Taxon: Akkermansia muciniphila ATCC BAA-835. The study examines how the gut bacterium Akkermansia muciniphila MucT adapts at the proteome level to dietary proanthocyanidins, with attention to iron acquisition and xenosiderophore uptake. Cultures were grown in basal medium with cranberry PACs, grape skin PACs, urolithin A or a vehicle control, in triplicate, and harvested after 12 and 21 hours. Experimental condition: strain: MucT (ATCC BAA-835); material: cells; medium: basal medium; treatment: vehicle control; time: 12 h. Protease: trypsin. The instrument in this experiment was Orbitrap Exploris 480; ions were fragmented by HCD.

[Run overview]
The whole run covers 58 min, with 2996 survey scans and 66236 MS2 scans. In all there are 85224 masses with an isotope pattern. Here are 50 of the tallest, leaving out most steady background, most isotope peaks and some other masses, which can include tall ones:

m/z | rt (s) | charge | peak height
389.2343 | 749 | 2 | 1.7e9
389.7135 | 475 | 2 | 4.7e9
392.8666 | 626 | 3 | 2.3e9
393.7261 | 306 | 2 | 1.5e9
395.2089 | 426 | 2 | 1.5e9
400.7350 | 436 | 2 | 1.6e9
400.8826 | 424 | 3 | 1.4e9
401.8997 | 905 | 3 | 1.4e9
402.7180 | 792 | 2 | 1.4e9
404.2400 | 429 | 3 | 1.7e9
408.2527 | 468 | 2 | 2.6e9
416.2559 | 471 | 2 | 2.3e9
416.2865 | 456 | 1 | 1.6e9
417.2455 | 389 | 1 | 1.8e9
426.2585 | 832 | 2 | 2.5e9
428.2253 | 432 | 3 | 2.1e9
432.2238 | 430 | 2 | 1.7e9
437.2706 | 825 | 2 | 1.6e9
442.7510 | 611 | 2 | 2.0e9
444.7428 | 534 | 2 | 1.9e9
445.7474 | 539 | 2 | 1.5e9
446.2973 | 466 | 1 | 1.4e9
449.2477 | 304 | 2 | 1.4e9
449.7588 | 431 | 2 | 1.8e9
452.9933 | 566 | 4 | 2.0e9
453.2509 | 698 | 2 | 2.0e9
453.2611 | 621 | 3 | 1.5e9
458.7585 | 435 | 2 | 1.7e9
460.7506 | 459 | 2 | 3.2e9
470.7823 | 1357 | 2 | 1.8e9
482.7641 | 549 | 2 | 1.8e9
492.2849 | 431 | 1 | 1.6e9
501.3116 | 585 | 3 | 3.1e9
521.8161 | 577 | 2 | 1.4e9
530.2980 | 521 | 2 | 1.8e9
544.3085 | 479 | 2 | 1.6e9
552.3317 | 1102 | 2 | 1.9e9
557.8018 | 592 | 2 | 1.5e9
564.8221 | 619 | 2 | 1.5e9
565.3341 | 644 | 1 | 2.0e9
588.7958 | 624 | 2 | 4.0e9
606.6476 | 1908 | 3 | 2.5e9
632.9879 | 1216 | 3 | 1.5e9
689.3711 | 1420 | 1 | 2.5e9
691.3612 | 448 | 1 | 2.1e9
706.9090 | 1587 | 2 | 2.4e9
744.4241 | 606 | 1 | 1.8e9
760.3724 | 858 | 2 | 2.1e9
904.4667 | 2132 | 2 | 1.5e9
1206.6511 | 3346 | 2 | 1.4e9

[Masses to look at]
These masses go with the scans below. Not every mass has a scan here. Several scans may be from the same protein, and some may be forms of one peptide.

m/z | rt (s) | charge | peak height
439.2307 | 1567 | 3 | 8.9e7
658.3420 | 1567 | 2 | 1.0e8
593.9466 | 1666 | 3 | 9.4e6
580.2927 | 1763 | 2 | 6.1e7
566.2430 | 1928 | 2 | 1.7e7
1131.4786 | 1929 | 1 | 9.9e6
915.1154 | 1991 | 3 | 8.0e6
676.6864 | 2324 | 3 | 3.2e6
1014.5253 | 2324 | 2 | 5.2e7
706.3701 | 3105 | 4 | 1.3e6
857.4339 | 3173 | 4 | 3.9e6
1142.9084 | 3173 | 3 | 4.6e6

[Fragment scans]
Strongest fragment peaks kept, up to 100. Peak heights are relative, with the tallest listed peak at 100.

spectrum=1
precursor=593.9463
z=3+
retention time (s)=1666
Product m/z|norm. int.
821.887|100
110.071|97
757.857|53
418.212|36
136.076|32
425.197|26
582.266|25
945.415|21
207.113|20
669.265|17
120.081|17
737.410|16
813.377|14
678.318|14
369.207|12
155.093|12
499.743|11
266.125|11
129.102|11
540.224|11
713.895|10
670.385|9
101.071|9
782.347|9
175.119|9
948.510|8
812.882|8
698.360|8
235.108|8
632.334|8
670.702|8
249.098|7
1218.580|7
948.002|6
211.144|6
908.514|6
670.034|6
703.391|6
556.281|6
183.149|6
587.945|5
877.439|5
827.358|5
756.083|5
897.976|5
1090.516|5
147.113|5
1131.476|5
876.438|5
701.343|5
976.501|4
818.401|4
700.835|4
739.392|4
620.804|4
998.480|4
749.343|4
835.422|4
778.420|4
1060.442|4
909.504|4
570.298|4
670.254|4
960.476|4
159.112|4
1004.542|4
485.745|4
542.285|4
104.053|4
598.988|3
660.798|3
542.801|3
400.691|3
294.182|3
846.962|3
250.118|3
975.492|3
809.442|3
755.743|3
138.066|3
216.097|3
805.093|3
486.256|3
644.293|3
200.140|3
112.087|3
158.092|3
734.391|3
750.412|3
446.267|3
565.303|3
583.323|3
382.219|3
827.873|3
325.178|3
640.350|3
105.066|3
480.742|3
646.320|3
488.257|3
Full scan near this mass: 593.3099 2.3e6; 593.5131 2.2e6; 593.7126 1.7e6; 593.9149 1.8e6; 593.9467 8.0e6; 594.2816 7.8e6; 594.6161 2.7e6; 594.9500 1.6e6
Peak assignments: 175.119 (y(1)+); 425.197 (y(3)+); 540.224 (y(4)+); 669.265 (y(5)+); 782.347 (y(6)+); 945.415 (y(7)+); 1060.442 (y(8)+); 1131.476 (y(9)+); 644.293 (y(10)++); 700.835 (y(11)++); 757.857 (y(12)++); 821.887 (y(13)++); 266.125 (b(2)+); 325.178 (b(5)++); 835.422 (b(7)+); 418.212 (b(7)++); 998.480 (b(8)+); 499.743 (b(8)++); 556.281 (b(9)++); 620.804 (b(10)++); 678.318 (b(11)++); 158.092 (y(1)-NH3+); 749.343 (y(12)-NH3++); 812.882 (y(13)-H2O++); 813.377 (y(13)-NH3++); 249.098 (b(2)-NH3+); 587.945 (prec-H2O+++); 101.071 (immonium Q); 110.071 (immonium H); 112.087 (immonium R-NH3); 120.081 (immonium F); 136.076 (immonium Y); 701.343 (y(11)++ isotope)
Leading candidate: HQNLRADYIEDFCR 99%

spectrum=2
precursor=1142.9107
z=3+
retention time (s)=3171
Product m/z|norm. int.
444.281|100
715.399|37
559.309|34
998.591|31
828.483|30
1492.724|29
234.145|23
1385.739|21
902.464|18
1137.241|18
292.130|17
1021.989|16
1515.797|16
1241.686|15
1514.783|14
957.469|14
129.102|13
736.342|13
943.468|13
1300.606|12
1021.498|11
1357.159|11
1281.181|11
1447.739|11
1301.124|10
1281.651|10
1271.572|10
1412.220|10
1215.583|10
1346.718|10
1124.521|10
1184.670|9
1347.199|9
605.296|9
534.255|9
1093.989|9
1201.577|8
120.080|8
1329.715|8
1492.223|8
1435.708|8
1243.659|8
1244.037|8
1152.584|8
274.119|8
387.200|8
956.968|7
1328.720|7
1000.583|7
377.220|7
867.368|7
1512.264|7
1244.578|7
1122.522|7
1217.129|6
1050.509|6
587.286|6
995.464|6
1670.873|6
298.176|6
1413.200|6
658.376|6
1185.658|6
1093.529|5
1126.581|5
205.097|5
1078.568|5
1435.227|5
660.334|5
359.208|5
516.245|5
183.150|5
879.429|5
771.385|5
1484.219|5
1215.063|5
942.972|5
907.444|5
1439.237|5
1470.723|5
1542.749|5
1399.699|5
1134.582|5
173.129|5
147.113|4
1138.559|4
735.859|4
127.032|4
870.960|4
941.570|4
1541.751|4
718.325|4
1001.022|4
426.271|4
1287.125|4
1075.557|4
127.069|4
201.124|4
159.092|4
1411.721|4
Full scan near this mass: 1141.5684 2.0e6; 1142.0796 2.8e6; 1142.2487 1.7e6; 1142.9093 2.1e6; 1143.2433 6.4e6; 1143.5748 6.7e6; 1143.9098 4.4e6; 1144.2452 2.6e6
Peak assignments: 147.113 (y(1)+); 234.145 (y(2)+); 444.281 (y(4)+); 559.309 (y(5)+); 658.376 (y(6)+); 715.399 (y(7)+); 828.483 (y(8)+); 941.570 (y(9)+); 998.591 (y(10)+); 1184.670 (y(11)+); 1241.686 (y(12)+); 1328.720 (y(13)+); 1385.739 (y(14)+); 1514.783 (y(15)+); 1670.873 (y(17)+); 1078.568 (y(22)++); 1411.721 (y(27)++); 205.097 (b(2)+); 292.130 (b(3)+); 534.255 (b(5)+); 605.296 (b(6)+); 736.342 (b(7)+); 867.368 (b(8)+); 995.464 (b(9)+); 1124.521 (b(10)+); 1271.572 (b(11)+); 1399.699 (b(12)+); 1470.723 (b(13)+); 735.859 (b(13)++); 1541.751 (b(14)+); 771.385 (b(14)++); 907.444 (b(17)++); 956.968 (b(18)++); 1021.498 (b(19)++); 1093.529 (b(21)++); 1215.063 (b(23)++); 1492.223 (b(29)++); 129.102 (y(1)-H2O+); 426.271 (y(4)-H2O+); 274.119 (b(3)-H2O+); 387.200 (b(4)-H2O+); 516.245 (b(5)-H2O+); 587.286 (b(6)-H2O+); 718.325 (b(7)-H2O+); 1137.241 (prec-NH3+++); 173.129 (internal SL-CO); 201.124 (internal SL); 298.176 (internal PIS); 120.080 (immonium F); 159.092 (immonium W); 957.469 (b(18)++ isotope); 1329.715 (y(13)+ isotope); 1412.220 (y(27)++ isotope); 1515.797 (y(15)+ isotope); 1542.749 (b(14)+ isotope)
Leading candidate: FGSLEAMMKEFKAASQGVEGSGWGILGVDPISK 99%

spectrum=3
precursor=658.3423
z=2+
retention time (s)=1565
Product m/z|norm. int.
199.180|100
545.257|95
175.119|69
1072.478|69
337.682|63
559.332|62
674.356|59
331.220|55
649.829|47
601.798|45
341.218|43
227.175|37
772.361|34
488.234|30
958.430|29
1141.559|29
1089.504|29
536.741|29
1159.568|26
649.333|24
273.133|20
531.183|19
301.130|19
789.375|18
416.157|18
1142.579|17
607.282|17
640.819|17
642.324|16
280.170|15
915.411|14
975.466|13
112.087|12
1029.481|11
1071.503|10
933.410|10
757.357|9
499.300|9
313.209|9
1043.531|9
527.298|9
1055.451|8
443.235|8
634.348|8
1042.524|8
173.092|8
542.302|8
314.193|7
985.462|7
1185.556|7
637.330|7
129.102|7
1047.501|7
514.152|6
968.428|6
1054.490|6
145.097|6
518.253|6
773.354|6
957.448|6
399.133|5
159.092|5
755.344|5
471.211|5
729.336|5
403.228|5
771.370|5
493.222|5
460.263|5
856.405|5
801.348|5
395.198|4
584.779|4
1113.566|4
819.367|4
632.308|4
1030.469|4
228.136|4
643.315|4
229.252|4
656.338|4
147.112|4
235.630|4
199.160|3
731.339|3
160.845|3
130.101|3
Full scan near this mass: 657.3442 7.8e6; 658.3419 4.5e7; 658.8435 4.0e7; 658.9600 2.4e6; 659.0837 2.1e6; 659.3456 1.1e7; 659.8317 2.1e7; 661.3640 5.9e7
Peak assignments: 175.119 (y(1)+); 331.220 (y(2)+); 460.263 (y(3)+); 559.332 (y(4)+); 674.356 (y(5)+); 337.682 (y(5)++); 395.198 (y(6)++); 975.466 (y(7)+); 488.234 (y(7)++); 1089.504 (y(8)+); 545.257 (y(8)++); 601.798 (y(9)++); 227.175 (b(2)+); 341.218 (b(3)+); 527.298 (b(4)+); 642.324 (b(5)+); 757.357 (b(6)+); 985.462 (b(8)+); 1141.559 (b(9)+); 313.209 (y(2)-H2O+); 314.193 (y(2)-NH3+); 443.235 (y(3)-NH3+); 542.302 (y(4)-NH3+); 771.370 (y(6)-H2O+); 772.361 (y(6)-NH3+); 957.448 (y(7)-H2O+); 958.430 (y(7)-NH3+); 1071.503 (y(8)-H2O+); 1072.478 (y(8)-NH3+); 536.741 (y(8)-NH3++); 1185.556 (y(9)-NH3+); 968.428 (b(8)-NH3+); 199.180 (a(2)+); 499.300 (a(4)+); 1113.566 (a(9)+); 649.333 (prec-H2O++); 649.829 (prec-NH3++); 228.136 (internal IN); 273.133 (internal NW-CO); 301.130 (internal NW); 416.157 (internal NWD); 531.183 (internal NWDD); 112.087 (immonium R-NH3); 159.092 (immonium W)
Leading candidate: LINWDDVERR 99%

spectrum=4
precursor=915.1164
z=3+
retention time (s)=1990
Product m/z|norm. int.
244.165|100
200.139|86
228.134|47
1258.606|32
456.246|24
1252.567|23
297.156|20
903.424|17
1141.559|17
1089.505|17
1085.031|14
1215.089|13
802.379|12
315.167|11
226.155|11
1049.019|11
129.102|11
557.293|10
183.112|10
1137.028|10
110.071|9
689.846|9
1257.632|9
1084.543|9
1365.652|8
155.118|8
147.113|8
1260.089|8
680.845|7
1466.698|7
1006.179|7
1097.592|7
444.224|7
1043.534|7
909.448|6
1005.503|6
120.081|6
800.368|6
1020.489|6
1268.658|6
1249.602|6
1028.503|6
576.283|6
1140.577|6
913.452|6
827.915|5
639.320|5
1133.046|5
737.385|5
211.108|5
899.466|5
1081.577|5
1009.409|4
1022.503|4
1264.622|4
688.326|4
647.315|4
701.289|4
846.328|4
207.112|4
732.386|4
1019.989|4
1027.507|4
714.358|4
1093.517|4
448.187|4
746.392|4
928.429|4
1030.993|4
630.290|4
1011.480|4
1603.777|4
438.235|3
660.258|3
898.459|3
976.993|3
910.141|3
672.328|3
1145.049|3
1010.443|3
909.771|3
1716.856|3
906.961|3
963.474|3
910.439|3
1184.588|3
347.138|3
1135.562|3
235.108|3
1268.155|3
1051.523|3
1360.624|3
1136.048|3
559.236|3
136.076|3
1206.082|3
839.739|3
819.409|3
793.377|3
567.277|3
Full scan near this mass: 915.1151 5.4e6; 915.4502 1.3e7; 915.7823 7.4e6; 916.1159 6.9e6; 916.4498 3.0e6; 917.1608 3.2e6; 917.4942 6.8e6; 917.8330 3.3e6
Peak assignments: 147.113 (y(1)+); 244.165 (y(2)+); 456.246 (y(4)+); 557.293 (y(5)+); 688.326 (y(6)+); 802.379 (y(7)+); 903.424 (y(8)+); 1089.505 (y(9)+); 1252.567 (y(10)+); 1365.652 (y(11)+); 1466.698 (y(12)+); 1603.777 (y(13)+); 1716.856 (y(14)+); 976.993 (y(16)++); 1005.503 (y(17)++); 1049.019 (y(18)++); 1084.543 (y(19)++); 1141.559 (y(20)++); 1215.089 (y(21)++); 1258.606 (y(22)++); 228.134 (b(2)+); 315.167 (b(3)+); 576.283 (b(5)+); 647.315 (b(6)+); 928.429 (b(9)+); 1027.507 (b(10)+); 1140.577 (b(11)+); 639.320 (b(12)++); 689.846 (b(13)++); 746.392 (b(14)++); 827.915 (b(15)++); 1028.503 (b(18)++); 129.102 (y(1)-H2O+); 226.155 (y(2)-H2O+); 438.235 (y(4)-H2O+); 793.377 (y(13)-H2O++); 899.466 (y(15)-H2O++); 1133.046 (y(20)-NH3++); 1206.082 (y(21)-H2O++); 1249.602 (y(22)-H2O++); 211.108 (b(2)-NH3+); 297.156 (b(3)-H2O+); 444.224 (b(4)-H2O+); 630.290 (b(6)-NH3+); 680.845 (b(13)-H2O++); 737.385 (b(14)-H2O++); 819.409 (b(15)-NH3++); 1019.989 (b(18)-NH3++); 1085.031 (b(19)-H2O++); 1135.562 (b(20)-H2O++); 1136.048 (b(20)-NH3++); 200.139 (a(2)+); 909.448 (prec-NH3+++); 207.112 (internal SF-CO); 235.108 (internal SF); 347.138 (internal TNM); 448.187 (internal TNMT); 110.071 (immonium H); 120.081 (immonium F); 136.076 (immonium Y); 1020.489 (b(18)-NH3++ isotope)
Leading candidate: NLSFNASGHVLHTIYWTNMTPDPK 99%

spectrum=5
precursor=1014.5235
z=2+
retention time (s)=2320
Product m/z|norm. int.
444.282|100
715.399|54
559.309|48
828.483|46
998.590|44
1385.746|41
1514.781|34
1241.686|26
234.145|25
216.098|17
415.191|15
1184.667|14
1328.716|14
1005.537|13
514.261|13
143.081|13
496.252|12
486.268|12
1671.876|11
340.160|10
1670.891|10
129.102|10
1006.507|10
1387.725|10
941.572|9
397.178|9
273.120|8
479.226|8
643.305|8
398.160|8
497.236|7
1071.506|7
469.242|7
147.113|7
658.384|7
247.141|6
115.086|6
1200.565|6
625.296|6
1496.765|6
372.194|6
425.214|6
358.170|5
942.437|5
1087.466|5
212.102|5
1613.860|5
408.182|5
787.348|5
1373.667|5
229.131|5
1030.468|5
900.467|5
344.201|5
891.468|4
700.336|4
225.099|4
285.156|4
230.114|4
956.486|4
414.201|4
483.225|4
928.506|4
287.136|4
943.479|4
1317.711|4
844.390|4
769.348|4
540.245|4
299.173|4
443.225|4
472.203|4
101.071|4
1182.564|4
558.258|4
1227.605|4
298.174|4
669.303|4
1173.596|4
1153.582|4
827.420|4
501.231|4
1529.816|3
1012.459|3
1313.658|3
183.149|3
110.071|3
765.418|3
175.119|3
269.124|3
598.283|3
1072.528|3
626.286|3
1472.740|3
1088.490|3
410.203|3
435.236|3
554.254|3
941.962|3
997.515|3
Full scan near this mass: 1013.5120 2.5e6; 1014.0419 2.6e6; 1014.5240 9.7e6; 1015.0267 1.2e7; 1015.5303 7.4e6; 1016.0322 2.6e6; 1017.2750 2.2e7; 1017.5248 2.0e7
Compared with scan 2, this peptide measures about 1398.68 Da lighter. The peaks in common include scan 2's y(9)+, y(10)+, y(11)+, y(12)+, y(13)+, y(14)+, y(15)+ and y(17)+.
Peak assignments: 147.113 (y(1)+); 234.145 (y(2)+); 444.282 (y(4)+); 559.309 (y(5)+); 658.384 (y(6)+); 715.399 (y(7)+); 828.483 (y(8)+); 941.572 (y(9)+); 998.590 (y(10)+); 1184.667 (y(11)+); 1241.686 (y(12)+); 1328.716 (y(13)+); 1385.746 (y(14)+); 1514.781 (y(15)+); 1613.860 (y(16)+); 1670.891 (y(17)+); 943.479 (y(19)++); 143.081 (b(2)+); 230.114 (b(3)+); 358.170 (b(4)+); 415.191 (b(5)+); 514.261 (b(6)+); 643.305 (b(7)+); 700.336 (b(8)+); 787.348 (b(9)+); 844.390 (b(10)+); 1030.468 (b(11)+); 1087.466 (b(12)+); 1200.565 (b(13)+); 1313.658 (b(14)+); 129.102 (y(1)-H2O+); 1496.765 (y(15)-H2O+); 827.420 (y(17)-NH3++); 891.468 (y(18)-NH3++); 212.102 (b(3)-H2O+); 340.160 (b(4)-H2O+); 397.178 (b(5)-H2O+); 398.160 (b(5)-NH3+); 496.252 (b(6)-H2O+); 497.236 (b(6)-NH3+); 625.296 (b(7)-H2O+); 626.286 (b(7)-NH3+); 769.348 (b(9)-H2O+); 1012.459 (b(11)-H2O+); 1182.564 (b(13)-H2O+); 115.086 (a(2)+); 486.268 (a(6)+); 1005.537 (prec-H2O++); 216.098 (internal SQ); 269.124 (internal ASQ-H2O); 273.120 (internal SQG); 285.156 (internal QGV); 287.136 (internal ASQ); 298.174 (internal PIS); 414.201 (internal QGVE); 101.071 (immonium Q)
Leading candidate: AASQGVEGSGWGILGVDPISK 99%

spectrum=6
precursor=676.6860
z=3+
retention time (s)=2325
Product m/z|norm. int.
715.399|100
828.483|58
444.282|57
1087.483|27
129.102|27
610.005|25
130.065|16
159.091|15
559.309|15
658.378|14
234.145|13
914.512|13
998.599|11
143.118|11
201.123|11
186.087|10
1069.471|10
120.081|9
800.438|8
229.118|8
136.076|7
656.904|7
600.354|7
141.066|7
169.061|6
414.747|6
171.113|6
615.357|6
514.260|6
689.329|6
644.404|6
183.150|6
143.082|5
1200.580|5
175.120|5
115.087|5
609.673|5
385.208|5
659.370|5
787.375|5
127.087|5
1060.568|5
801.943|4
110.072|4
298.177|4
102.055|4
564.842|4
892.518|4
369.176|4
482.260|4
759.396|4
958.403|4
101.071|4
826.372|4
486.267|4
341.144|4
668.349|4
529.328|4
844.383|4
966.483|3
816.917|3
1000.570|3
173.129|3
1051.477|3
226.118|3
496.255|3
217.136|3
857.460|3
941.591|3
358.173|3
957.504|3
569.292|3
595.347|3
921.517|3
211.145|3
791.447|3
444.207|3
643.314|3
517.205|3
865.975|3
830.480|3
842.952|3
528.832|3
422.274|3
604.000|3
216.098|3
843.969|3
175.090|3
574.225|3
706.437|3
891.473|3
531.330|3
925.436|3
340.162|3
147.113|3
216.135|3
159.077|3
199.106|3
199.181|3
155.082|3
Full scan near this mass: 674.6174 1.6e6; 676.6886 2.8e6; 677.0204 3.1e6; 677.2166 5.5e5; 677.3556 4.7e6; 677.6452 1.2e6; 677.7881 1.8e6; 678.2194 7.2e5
Same neutral mass as scan 5, in a different charge state and at about the same time. Recurring here: that scan's y(1)+, y(2)+, y(4)+, y(5)+, y(6)+, y(7)+, y(8)+ and y(10)+.
Peak assignments: 147.113 (y(1)+); 234.145 (y(2)+); 444.282 (y(4)+); 559.309 (y(5)+); 658.378 (y(6)+); 715.399 (y(7)+); 828.483 (y(8)+); 414.747 (y(8)++); 998.599 (y(10)+); 143.082 (b(2)+); 358.173 (b(4)+); 514.260 (b(6)+); 844.383 (b(10)+); 1087.483 (b(12)+); 1200.580 (b(13)+); 129.102 (y(1)-H2O+); 216.135 (y(2)-H2O+); 340.162 (b(4)-H2O+); 341.144 (b(4)-NH3+); 496.255 (b(6)-H2O+); 826.372 (b(10)-H2O+); 1069.471 (b(12)-H2O+); 115.087 (a(2)+); 486.267 (a(6)+); 141.066 (internal AS-H2O); 143.118 (internal GI-CO); 159.077 (internal AS); 171.113 (internal GI); 173.129 (internal IS-CO); 183.150 (internal PI-CO); 186.087 (internal QG); 201.123 (internal IS); 211.145 (internal PI); 216.098 (internal SQ); 229.118 (internal VE); 298.177 (internal PIS); 369.176 (internal GVDP); 385.208 (internal LGVD); 101.071 (immonium Q); 102.055 (immonium E); 159.091 (immonium W)
Leading candidate: AASQGVEGSGWGILGVDPISK 99%

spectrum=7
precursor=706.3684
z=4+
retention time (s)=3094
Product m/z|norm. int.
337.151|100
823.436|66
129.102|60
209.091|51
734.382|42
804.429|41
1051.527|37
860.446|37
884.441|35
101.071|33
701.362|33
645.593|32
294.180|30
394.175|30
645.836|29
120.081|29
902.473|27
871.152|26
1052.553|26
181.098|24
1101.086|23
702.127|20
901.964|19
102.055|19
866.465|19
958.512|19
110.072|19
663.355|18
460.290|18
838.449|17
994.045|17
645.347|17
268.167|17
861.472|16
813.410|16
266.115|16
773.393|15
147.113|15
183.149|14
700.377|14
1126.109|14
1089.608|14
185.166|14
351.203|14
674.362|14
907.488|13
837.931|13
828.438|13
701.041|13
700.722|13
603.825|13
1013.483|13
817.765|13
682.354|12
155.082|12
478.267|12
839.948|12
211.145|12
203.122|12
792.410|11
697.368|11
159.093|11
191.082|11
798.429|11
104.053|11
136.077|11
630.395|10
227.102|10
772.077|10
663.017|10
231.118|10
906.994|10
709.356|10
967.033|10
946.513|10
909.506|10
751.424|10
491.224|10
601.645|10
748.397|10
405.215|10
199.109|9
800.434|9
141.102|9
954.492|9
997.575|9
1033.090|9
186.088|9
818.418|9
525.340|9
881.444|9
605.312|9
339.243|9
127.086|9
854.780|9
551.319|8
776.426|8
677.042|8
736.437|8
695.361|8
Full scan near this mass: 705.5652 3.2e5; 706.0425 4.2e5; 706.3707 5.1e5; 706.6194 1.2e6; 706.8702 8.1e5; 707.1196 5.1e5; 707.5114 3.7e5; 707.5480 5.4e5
Peak assignments: 147.113 (y(1)+); 294.180 (y(2)+); 551.319 (y(4)+); 682.354 (y(5)+); 813.410 (y(6)+); 884.441 (y(7)+); 1013.483 (y(8)+); 709.356 (y(12)++); 773.393 (y(13)++); 901.964 (y(15)++); 601.645 (y(15)+++); 958.512 (y(16)++); 663.017 (y(17)+++); 1051.527 (y(18)++); 701.362 (y(18)+++); 1101.086 (y(19)++); 734.382 (y(19)+++); 772.077 (y(20)+++); 804.429 (y(21)+++); 823.436 (y(22)+++); 227.102 (b(2)+); 129.102 (y(1)-H2O+); 405.215 (y(3)-H2O+); 209.091 (b(2)-H2O+); 337.151 (b(3)-H2O+); 394.175 (b(4)-H2O+); 491.224 (b(5)-H2O+); 818.418 (b(8)-H2O+); 839.948 (b(16)-H2O++); 102.055 (a(1)+); 199.109 (a(2)+); 127.086 (internal GP-CO); 155.082 (internal GP); 183.149 (internal PL-CO); 186.088 (internal QG); 211.145 (internal PL); 268.167 (internal GPL); 101.071 (immonium Q); 104.053 (immonium M); 120.081 (immonium F); 663.355 (y(17)+++ isotope); 902.473 (y(15)++ isotope)
Leading candidate: EPQGPLVDAIKEKFGSLEAMMKEFK 99%

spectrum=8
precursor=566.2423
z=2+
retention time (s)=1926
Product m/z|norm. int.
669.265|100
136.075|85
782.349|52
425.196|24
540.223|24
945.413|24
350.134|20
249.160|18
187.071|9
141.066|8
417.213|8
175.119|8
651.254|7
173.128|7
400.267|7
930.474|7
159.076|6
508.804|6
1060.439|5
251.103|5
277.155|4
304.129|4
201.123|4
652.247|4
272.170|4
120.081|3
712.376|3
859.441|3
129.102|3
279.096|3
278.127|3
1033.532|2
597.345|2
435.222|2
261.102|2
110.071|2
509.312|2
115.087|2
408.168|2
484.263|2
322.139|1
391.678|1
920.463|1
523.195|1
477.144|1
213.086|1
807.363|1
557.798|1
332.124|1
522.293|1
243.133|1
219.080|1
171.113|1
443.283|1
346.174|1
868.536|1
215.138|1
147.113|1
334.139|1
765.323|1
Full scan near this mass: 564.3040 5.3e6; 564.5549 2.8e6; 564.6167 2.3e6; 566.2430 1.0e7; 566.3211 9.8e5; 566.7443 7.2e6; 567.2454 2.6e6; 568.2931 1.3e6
Relative to scan 1, this peptide measures about 648.35 Da lighter. Recurring here: scan 1's y(1)+, y(3)+, y(4)+, y(5)+, y(6)+, y(7)+ and y(8)+. Shifted by that mass: scan 1's b(7)+ to 187.071 (b(2)+ here), b(8)+ to 350.134 (b(3)+ here).
Peak assignments: 175.119 (y(1)+); 278.127 (y(2)+); 425.196 (y(3)+); 540.223 (y(4)+); 669.265 (y(5)+); 782.349 (y(6)+); 391.678 (y(6)++); 945.413 (y(7)+); 1060.439 (y(8)+); 187.071 (b(2)+); 350.134 (b(3)+); 261.102 (y(2)-NH3+); 408.168 (y(3)-NH3+); 523.195 (y(4)-NH3+); 651.254 (y(5)-H2O+); 765.323 (y(6)-NH3+); 332.124 (b(3)-H2O+); 159.076 (a(2)+); 322.139 (a(3)+); 215.138 (internal IE-CO); 243.133 (internal IE); 249.160 (internal YI-CO); 251.103 (internal DY-CO); 277.155 (internal YI); 279.096 (internal DY); 120.081 (immonium F); 136.075 (immonium Y)
Leading candidate: ADYIEDFCR 99%

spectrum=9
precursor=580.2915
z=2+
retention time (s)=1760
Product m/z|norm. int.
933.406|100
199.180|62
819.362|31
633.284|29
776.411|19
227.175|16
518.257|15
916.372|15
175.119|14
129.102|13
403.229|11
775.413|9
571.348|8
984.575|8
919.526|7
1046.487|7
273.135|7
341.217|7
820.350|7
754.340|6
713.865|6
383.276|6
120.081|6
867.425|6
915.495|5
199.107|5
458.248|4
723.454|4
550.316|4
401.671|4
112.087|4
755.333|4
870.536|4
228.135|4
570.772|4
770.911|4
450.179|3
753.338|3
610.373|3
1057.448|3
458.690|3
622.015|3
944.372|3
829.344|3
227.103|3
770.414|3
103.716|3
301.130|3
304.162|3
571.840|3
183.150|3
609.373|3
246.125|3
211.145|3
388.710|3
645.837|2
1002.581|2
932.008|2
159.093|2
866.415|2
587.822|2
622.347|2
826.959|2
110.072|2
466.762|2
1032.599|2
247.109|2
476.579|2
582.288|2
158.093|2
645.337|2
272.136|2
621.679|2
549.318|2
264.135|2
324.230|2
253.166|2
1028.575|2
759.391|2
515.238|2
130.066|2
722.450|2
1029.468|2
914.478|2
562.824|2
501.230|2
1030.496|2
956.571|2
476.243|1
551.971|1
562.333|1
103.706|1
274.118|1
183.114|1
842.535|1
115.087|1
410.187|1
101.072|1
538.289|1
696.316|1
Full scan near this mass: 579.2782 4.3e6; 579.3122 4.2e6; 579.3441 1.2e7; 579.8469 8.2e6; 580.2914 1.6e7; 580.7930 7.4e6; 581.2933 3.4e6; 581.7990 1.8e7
Relative to scan 3, the neutral mass is about 156.10 Da lighter. The peaks in common include that scan's b(2)+, b(3)+ and y(1)+. Shifted by that mass, divided by the ion's charge: scan 3's y(3)+ to 304.162 (y(2)+ here), y(4)+ to 403.229 (y(3)+ here), y(5)+ to 518.257 (y(4)+ here), y(7)+ to 819.362 (y(6)+ here), y(7)++ to 410.187 (y(6)++ here).
Peak assignments: 175.119 (y(1)+); 304.162 (y(2)+); 403.229 (y(3)+); 518.257 (y(4)+); 633.284 (y(5)+); 819.362 (y(6)+); 410.187 (y(6)++); 933.406 (y(7)+); 1046.487 (y(8)+); 227.175 (b(2)+); 341.217 (b(3)+); 158.093 (y(1)-NH3+); 501.230 (y(4)-NH3+); 401.671 (y(6)-NH3++); 916.372 (y(7)-NH3+); 458.690 (y(7)-NH3++); 1029.468 (y(8)-NH3+); 515.238 (y(8)-NH3++); 199.180 (a(2)+); 228.135 (internal IN); 273.135 (internal NW-CO); 301.130 (internal NW); 112.087 (immonium R-NH3); 159.093 (immonium W)
Leading candidate: LINWDDVER 99%

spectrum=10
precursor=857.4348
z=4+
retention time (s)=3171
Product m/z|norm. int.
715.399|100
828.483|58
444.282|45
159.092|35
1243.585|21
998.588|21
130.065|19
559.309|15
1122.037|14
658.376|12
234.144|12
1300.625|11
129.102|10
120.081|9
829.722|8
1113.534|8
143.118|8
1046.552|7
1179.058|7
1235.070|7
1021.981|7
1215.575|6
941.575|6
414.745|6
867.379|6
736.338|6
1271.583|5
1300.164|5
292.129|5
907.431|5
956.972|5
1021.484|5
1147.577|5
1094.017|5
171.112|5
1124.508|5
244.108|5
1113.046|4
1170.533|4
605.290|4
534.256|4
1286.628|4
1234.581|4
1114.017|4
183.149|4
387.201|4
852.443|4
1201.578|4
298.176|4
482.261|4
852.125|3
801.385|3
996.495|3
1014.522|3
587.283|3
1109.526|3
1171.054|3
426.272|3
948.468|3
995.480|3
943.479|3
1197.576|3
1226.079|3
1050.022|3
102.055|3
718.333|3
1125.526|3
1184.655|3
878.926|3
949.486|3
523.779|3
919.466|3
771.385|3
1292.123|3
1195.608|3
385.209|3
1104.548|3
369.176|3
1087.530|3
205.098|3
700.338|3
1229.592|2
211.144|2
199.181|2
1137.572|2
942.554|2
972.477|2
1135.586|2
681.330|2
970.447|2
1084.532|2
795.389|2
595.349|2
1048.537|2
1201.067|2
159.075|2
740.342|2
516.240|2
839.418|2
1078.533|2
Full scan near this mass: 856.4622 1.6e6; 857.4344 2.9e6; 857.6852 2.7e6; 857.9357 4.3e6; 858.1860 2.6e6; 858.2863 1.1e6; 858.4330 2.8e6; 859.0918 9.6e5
Same neutral mass as scan 2, at another charge and at about the same time. Shared peaks include that scan's y(4)+, y(5)+, y(6)+, y(7)+, y(8)+, y(9)+, y(10)+ and y(11)+.
Peak assignments: 234.144 (y(2)+); 444.282 (y(4)+); 559.309 (y(5)+); 658.376 (y(6)+); 715.399 (y(7)+); 828.483 (y(8)+); 414.745 (y(8)++); 941.575 (y(9)+); 998.588 (y(10)+); 1184.655 (y(11)+); 943.479 (y(19)++); 1014.522 (y(21)++); 205.098 (b(2)+); 292.129 (b(3)+); 534.256 (b(5)+); 605.290 (b(6)+); 736.338 (b(7)+); 867.379 (b(8)+); 995.480 (b(9)+); 1124.508 (b(10)+); 1271.583 (b(11)+); 700.338 (b(12)++); 771.385 (b(14)++); 878.926 (b(16)++); 907.431 (b(17)++); 956.972 (b(18)++); 1021.484 (b(19)++); 681.330 (b(19)+++); 1122.037 (b(22)++); 1243.585 (b(24)++); 129.102 (y(1)-H2O+); 426.272 (y(4)-H2O+); 387.201 (b(4)-H2O+); 516.240 (b(5)-H2O+); 587.283 (b(6)-H2O+); 718.333 (b(7)-H2O+); 948.468 (b(18)-NH3++); 1084.532 (b(21)-H2O++); 1113.534 (b(22)-NH3++); 1234.581 (b(24)-H2O++); 1235.070 (b(24)-NH3++); 143.118 (internal GI-CO); 159.075 (internal AS); 171.112 (internal GI); 183.149 (internal PI-CO); 211.144 (internal PI); 244.108 (internal GW); 298.176 (internal PIS); 369.176 (internal GVDP); 385.209 (internal LGVD); 102.055 (immonium E); 120.081 (immonium F); 159.092 (immonium W); 1021.981 (b(19)++ isotope)
Leading candidate: FGSLEAMMKEFKAASQGVEGSGWGILGVDPISK 99%

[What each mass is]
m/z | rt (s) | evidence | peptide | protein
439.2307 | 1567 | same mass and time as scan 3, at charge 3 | LINWDDVERR | Superoxide dismutase (B2ULM5)
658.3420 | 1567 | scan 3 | LINWDDVERR | Superoxide dismutase (B2ULM5)
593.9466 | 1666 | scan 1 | HQNLRADYIEDFCR | Superoxide dismutase (B2ULM5)
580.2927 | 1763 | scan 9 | LINWDDVER | Superoxide dismutase (B2ULM5)
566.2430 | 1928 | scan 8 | ADYIEDFCR | Superoxide dismutase (B2ULM5)
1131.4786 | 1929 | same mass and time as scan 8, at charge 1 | ADYIEDFCR | Superoxide dismutase (B2ULM5)
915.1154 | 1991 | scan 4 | NLSFNASGHVLHTIYWTNMTPDPK | Superoxide dismutase (B2ULM5)
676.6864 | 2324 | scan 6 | AASQGVEGSGWGILGVDPISK | Superoxide dismutase (B2ULM5)
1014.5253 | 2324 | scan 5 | AASQGVEGSGWGILGVDPISK | Superoxide dismutase (B2ULM5)
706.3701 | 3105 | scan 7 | EPQGPLVDAIKEKFGSLEAMMKEFK | Superoxide dismutase (B2ULM5)
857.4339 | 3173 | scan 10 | FGSLEAMMKEFKAASQGVEGSGWGILGVDPISK | Superoxide dismutase (B2ULM5)
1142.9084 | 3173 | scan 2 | FGSLEAMMKEFKAASQGVEGSGWGILGVDPISK | Superoxide dismutase (B2ULM5)

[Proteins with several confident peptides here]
- Scans 1, 2, 3, 4, 5, 6, 7, 8, 9 and 10: 8 peptides of Superoxide dismutase (Amuc_1592, B2ULM5). These scans cover residues 79-102, 104-149 and 184-207 of its 214 residues.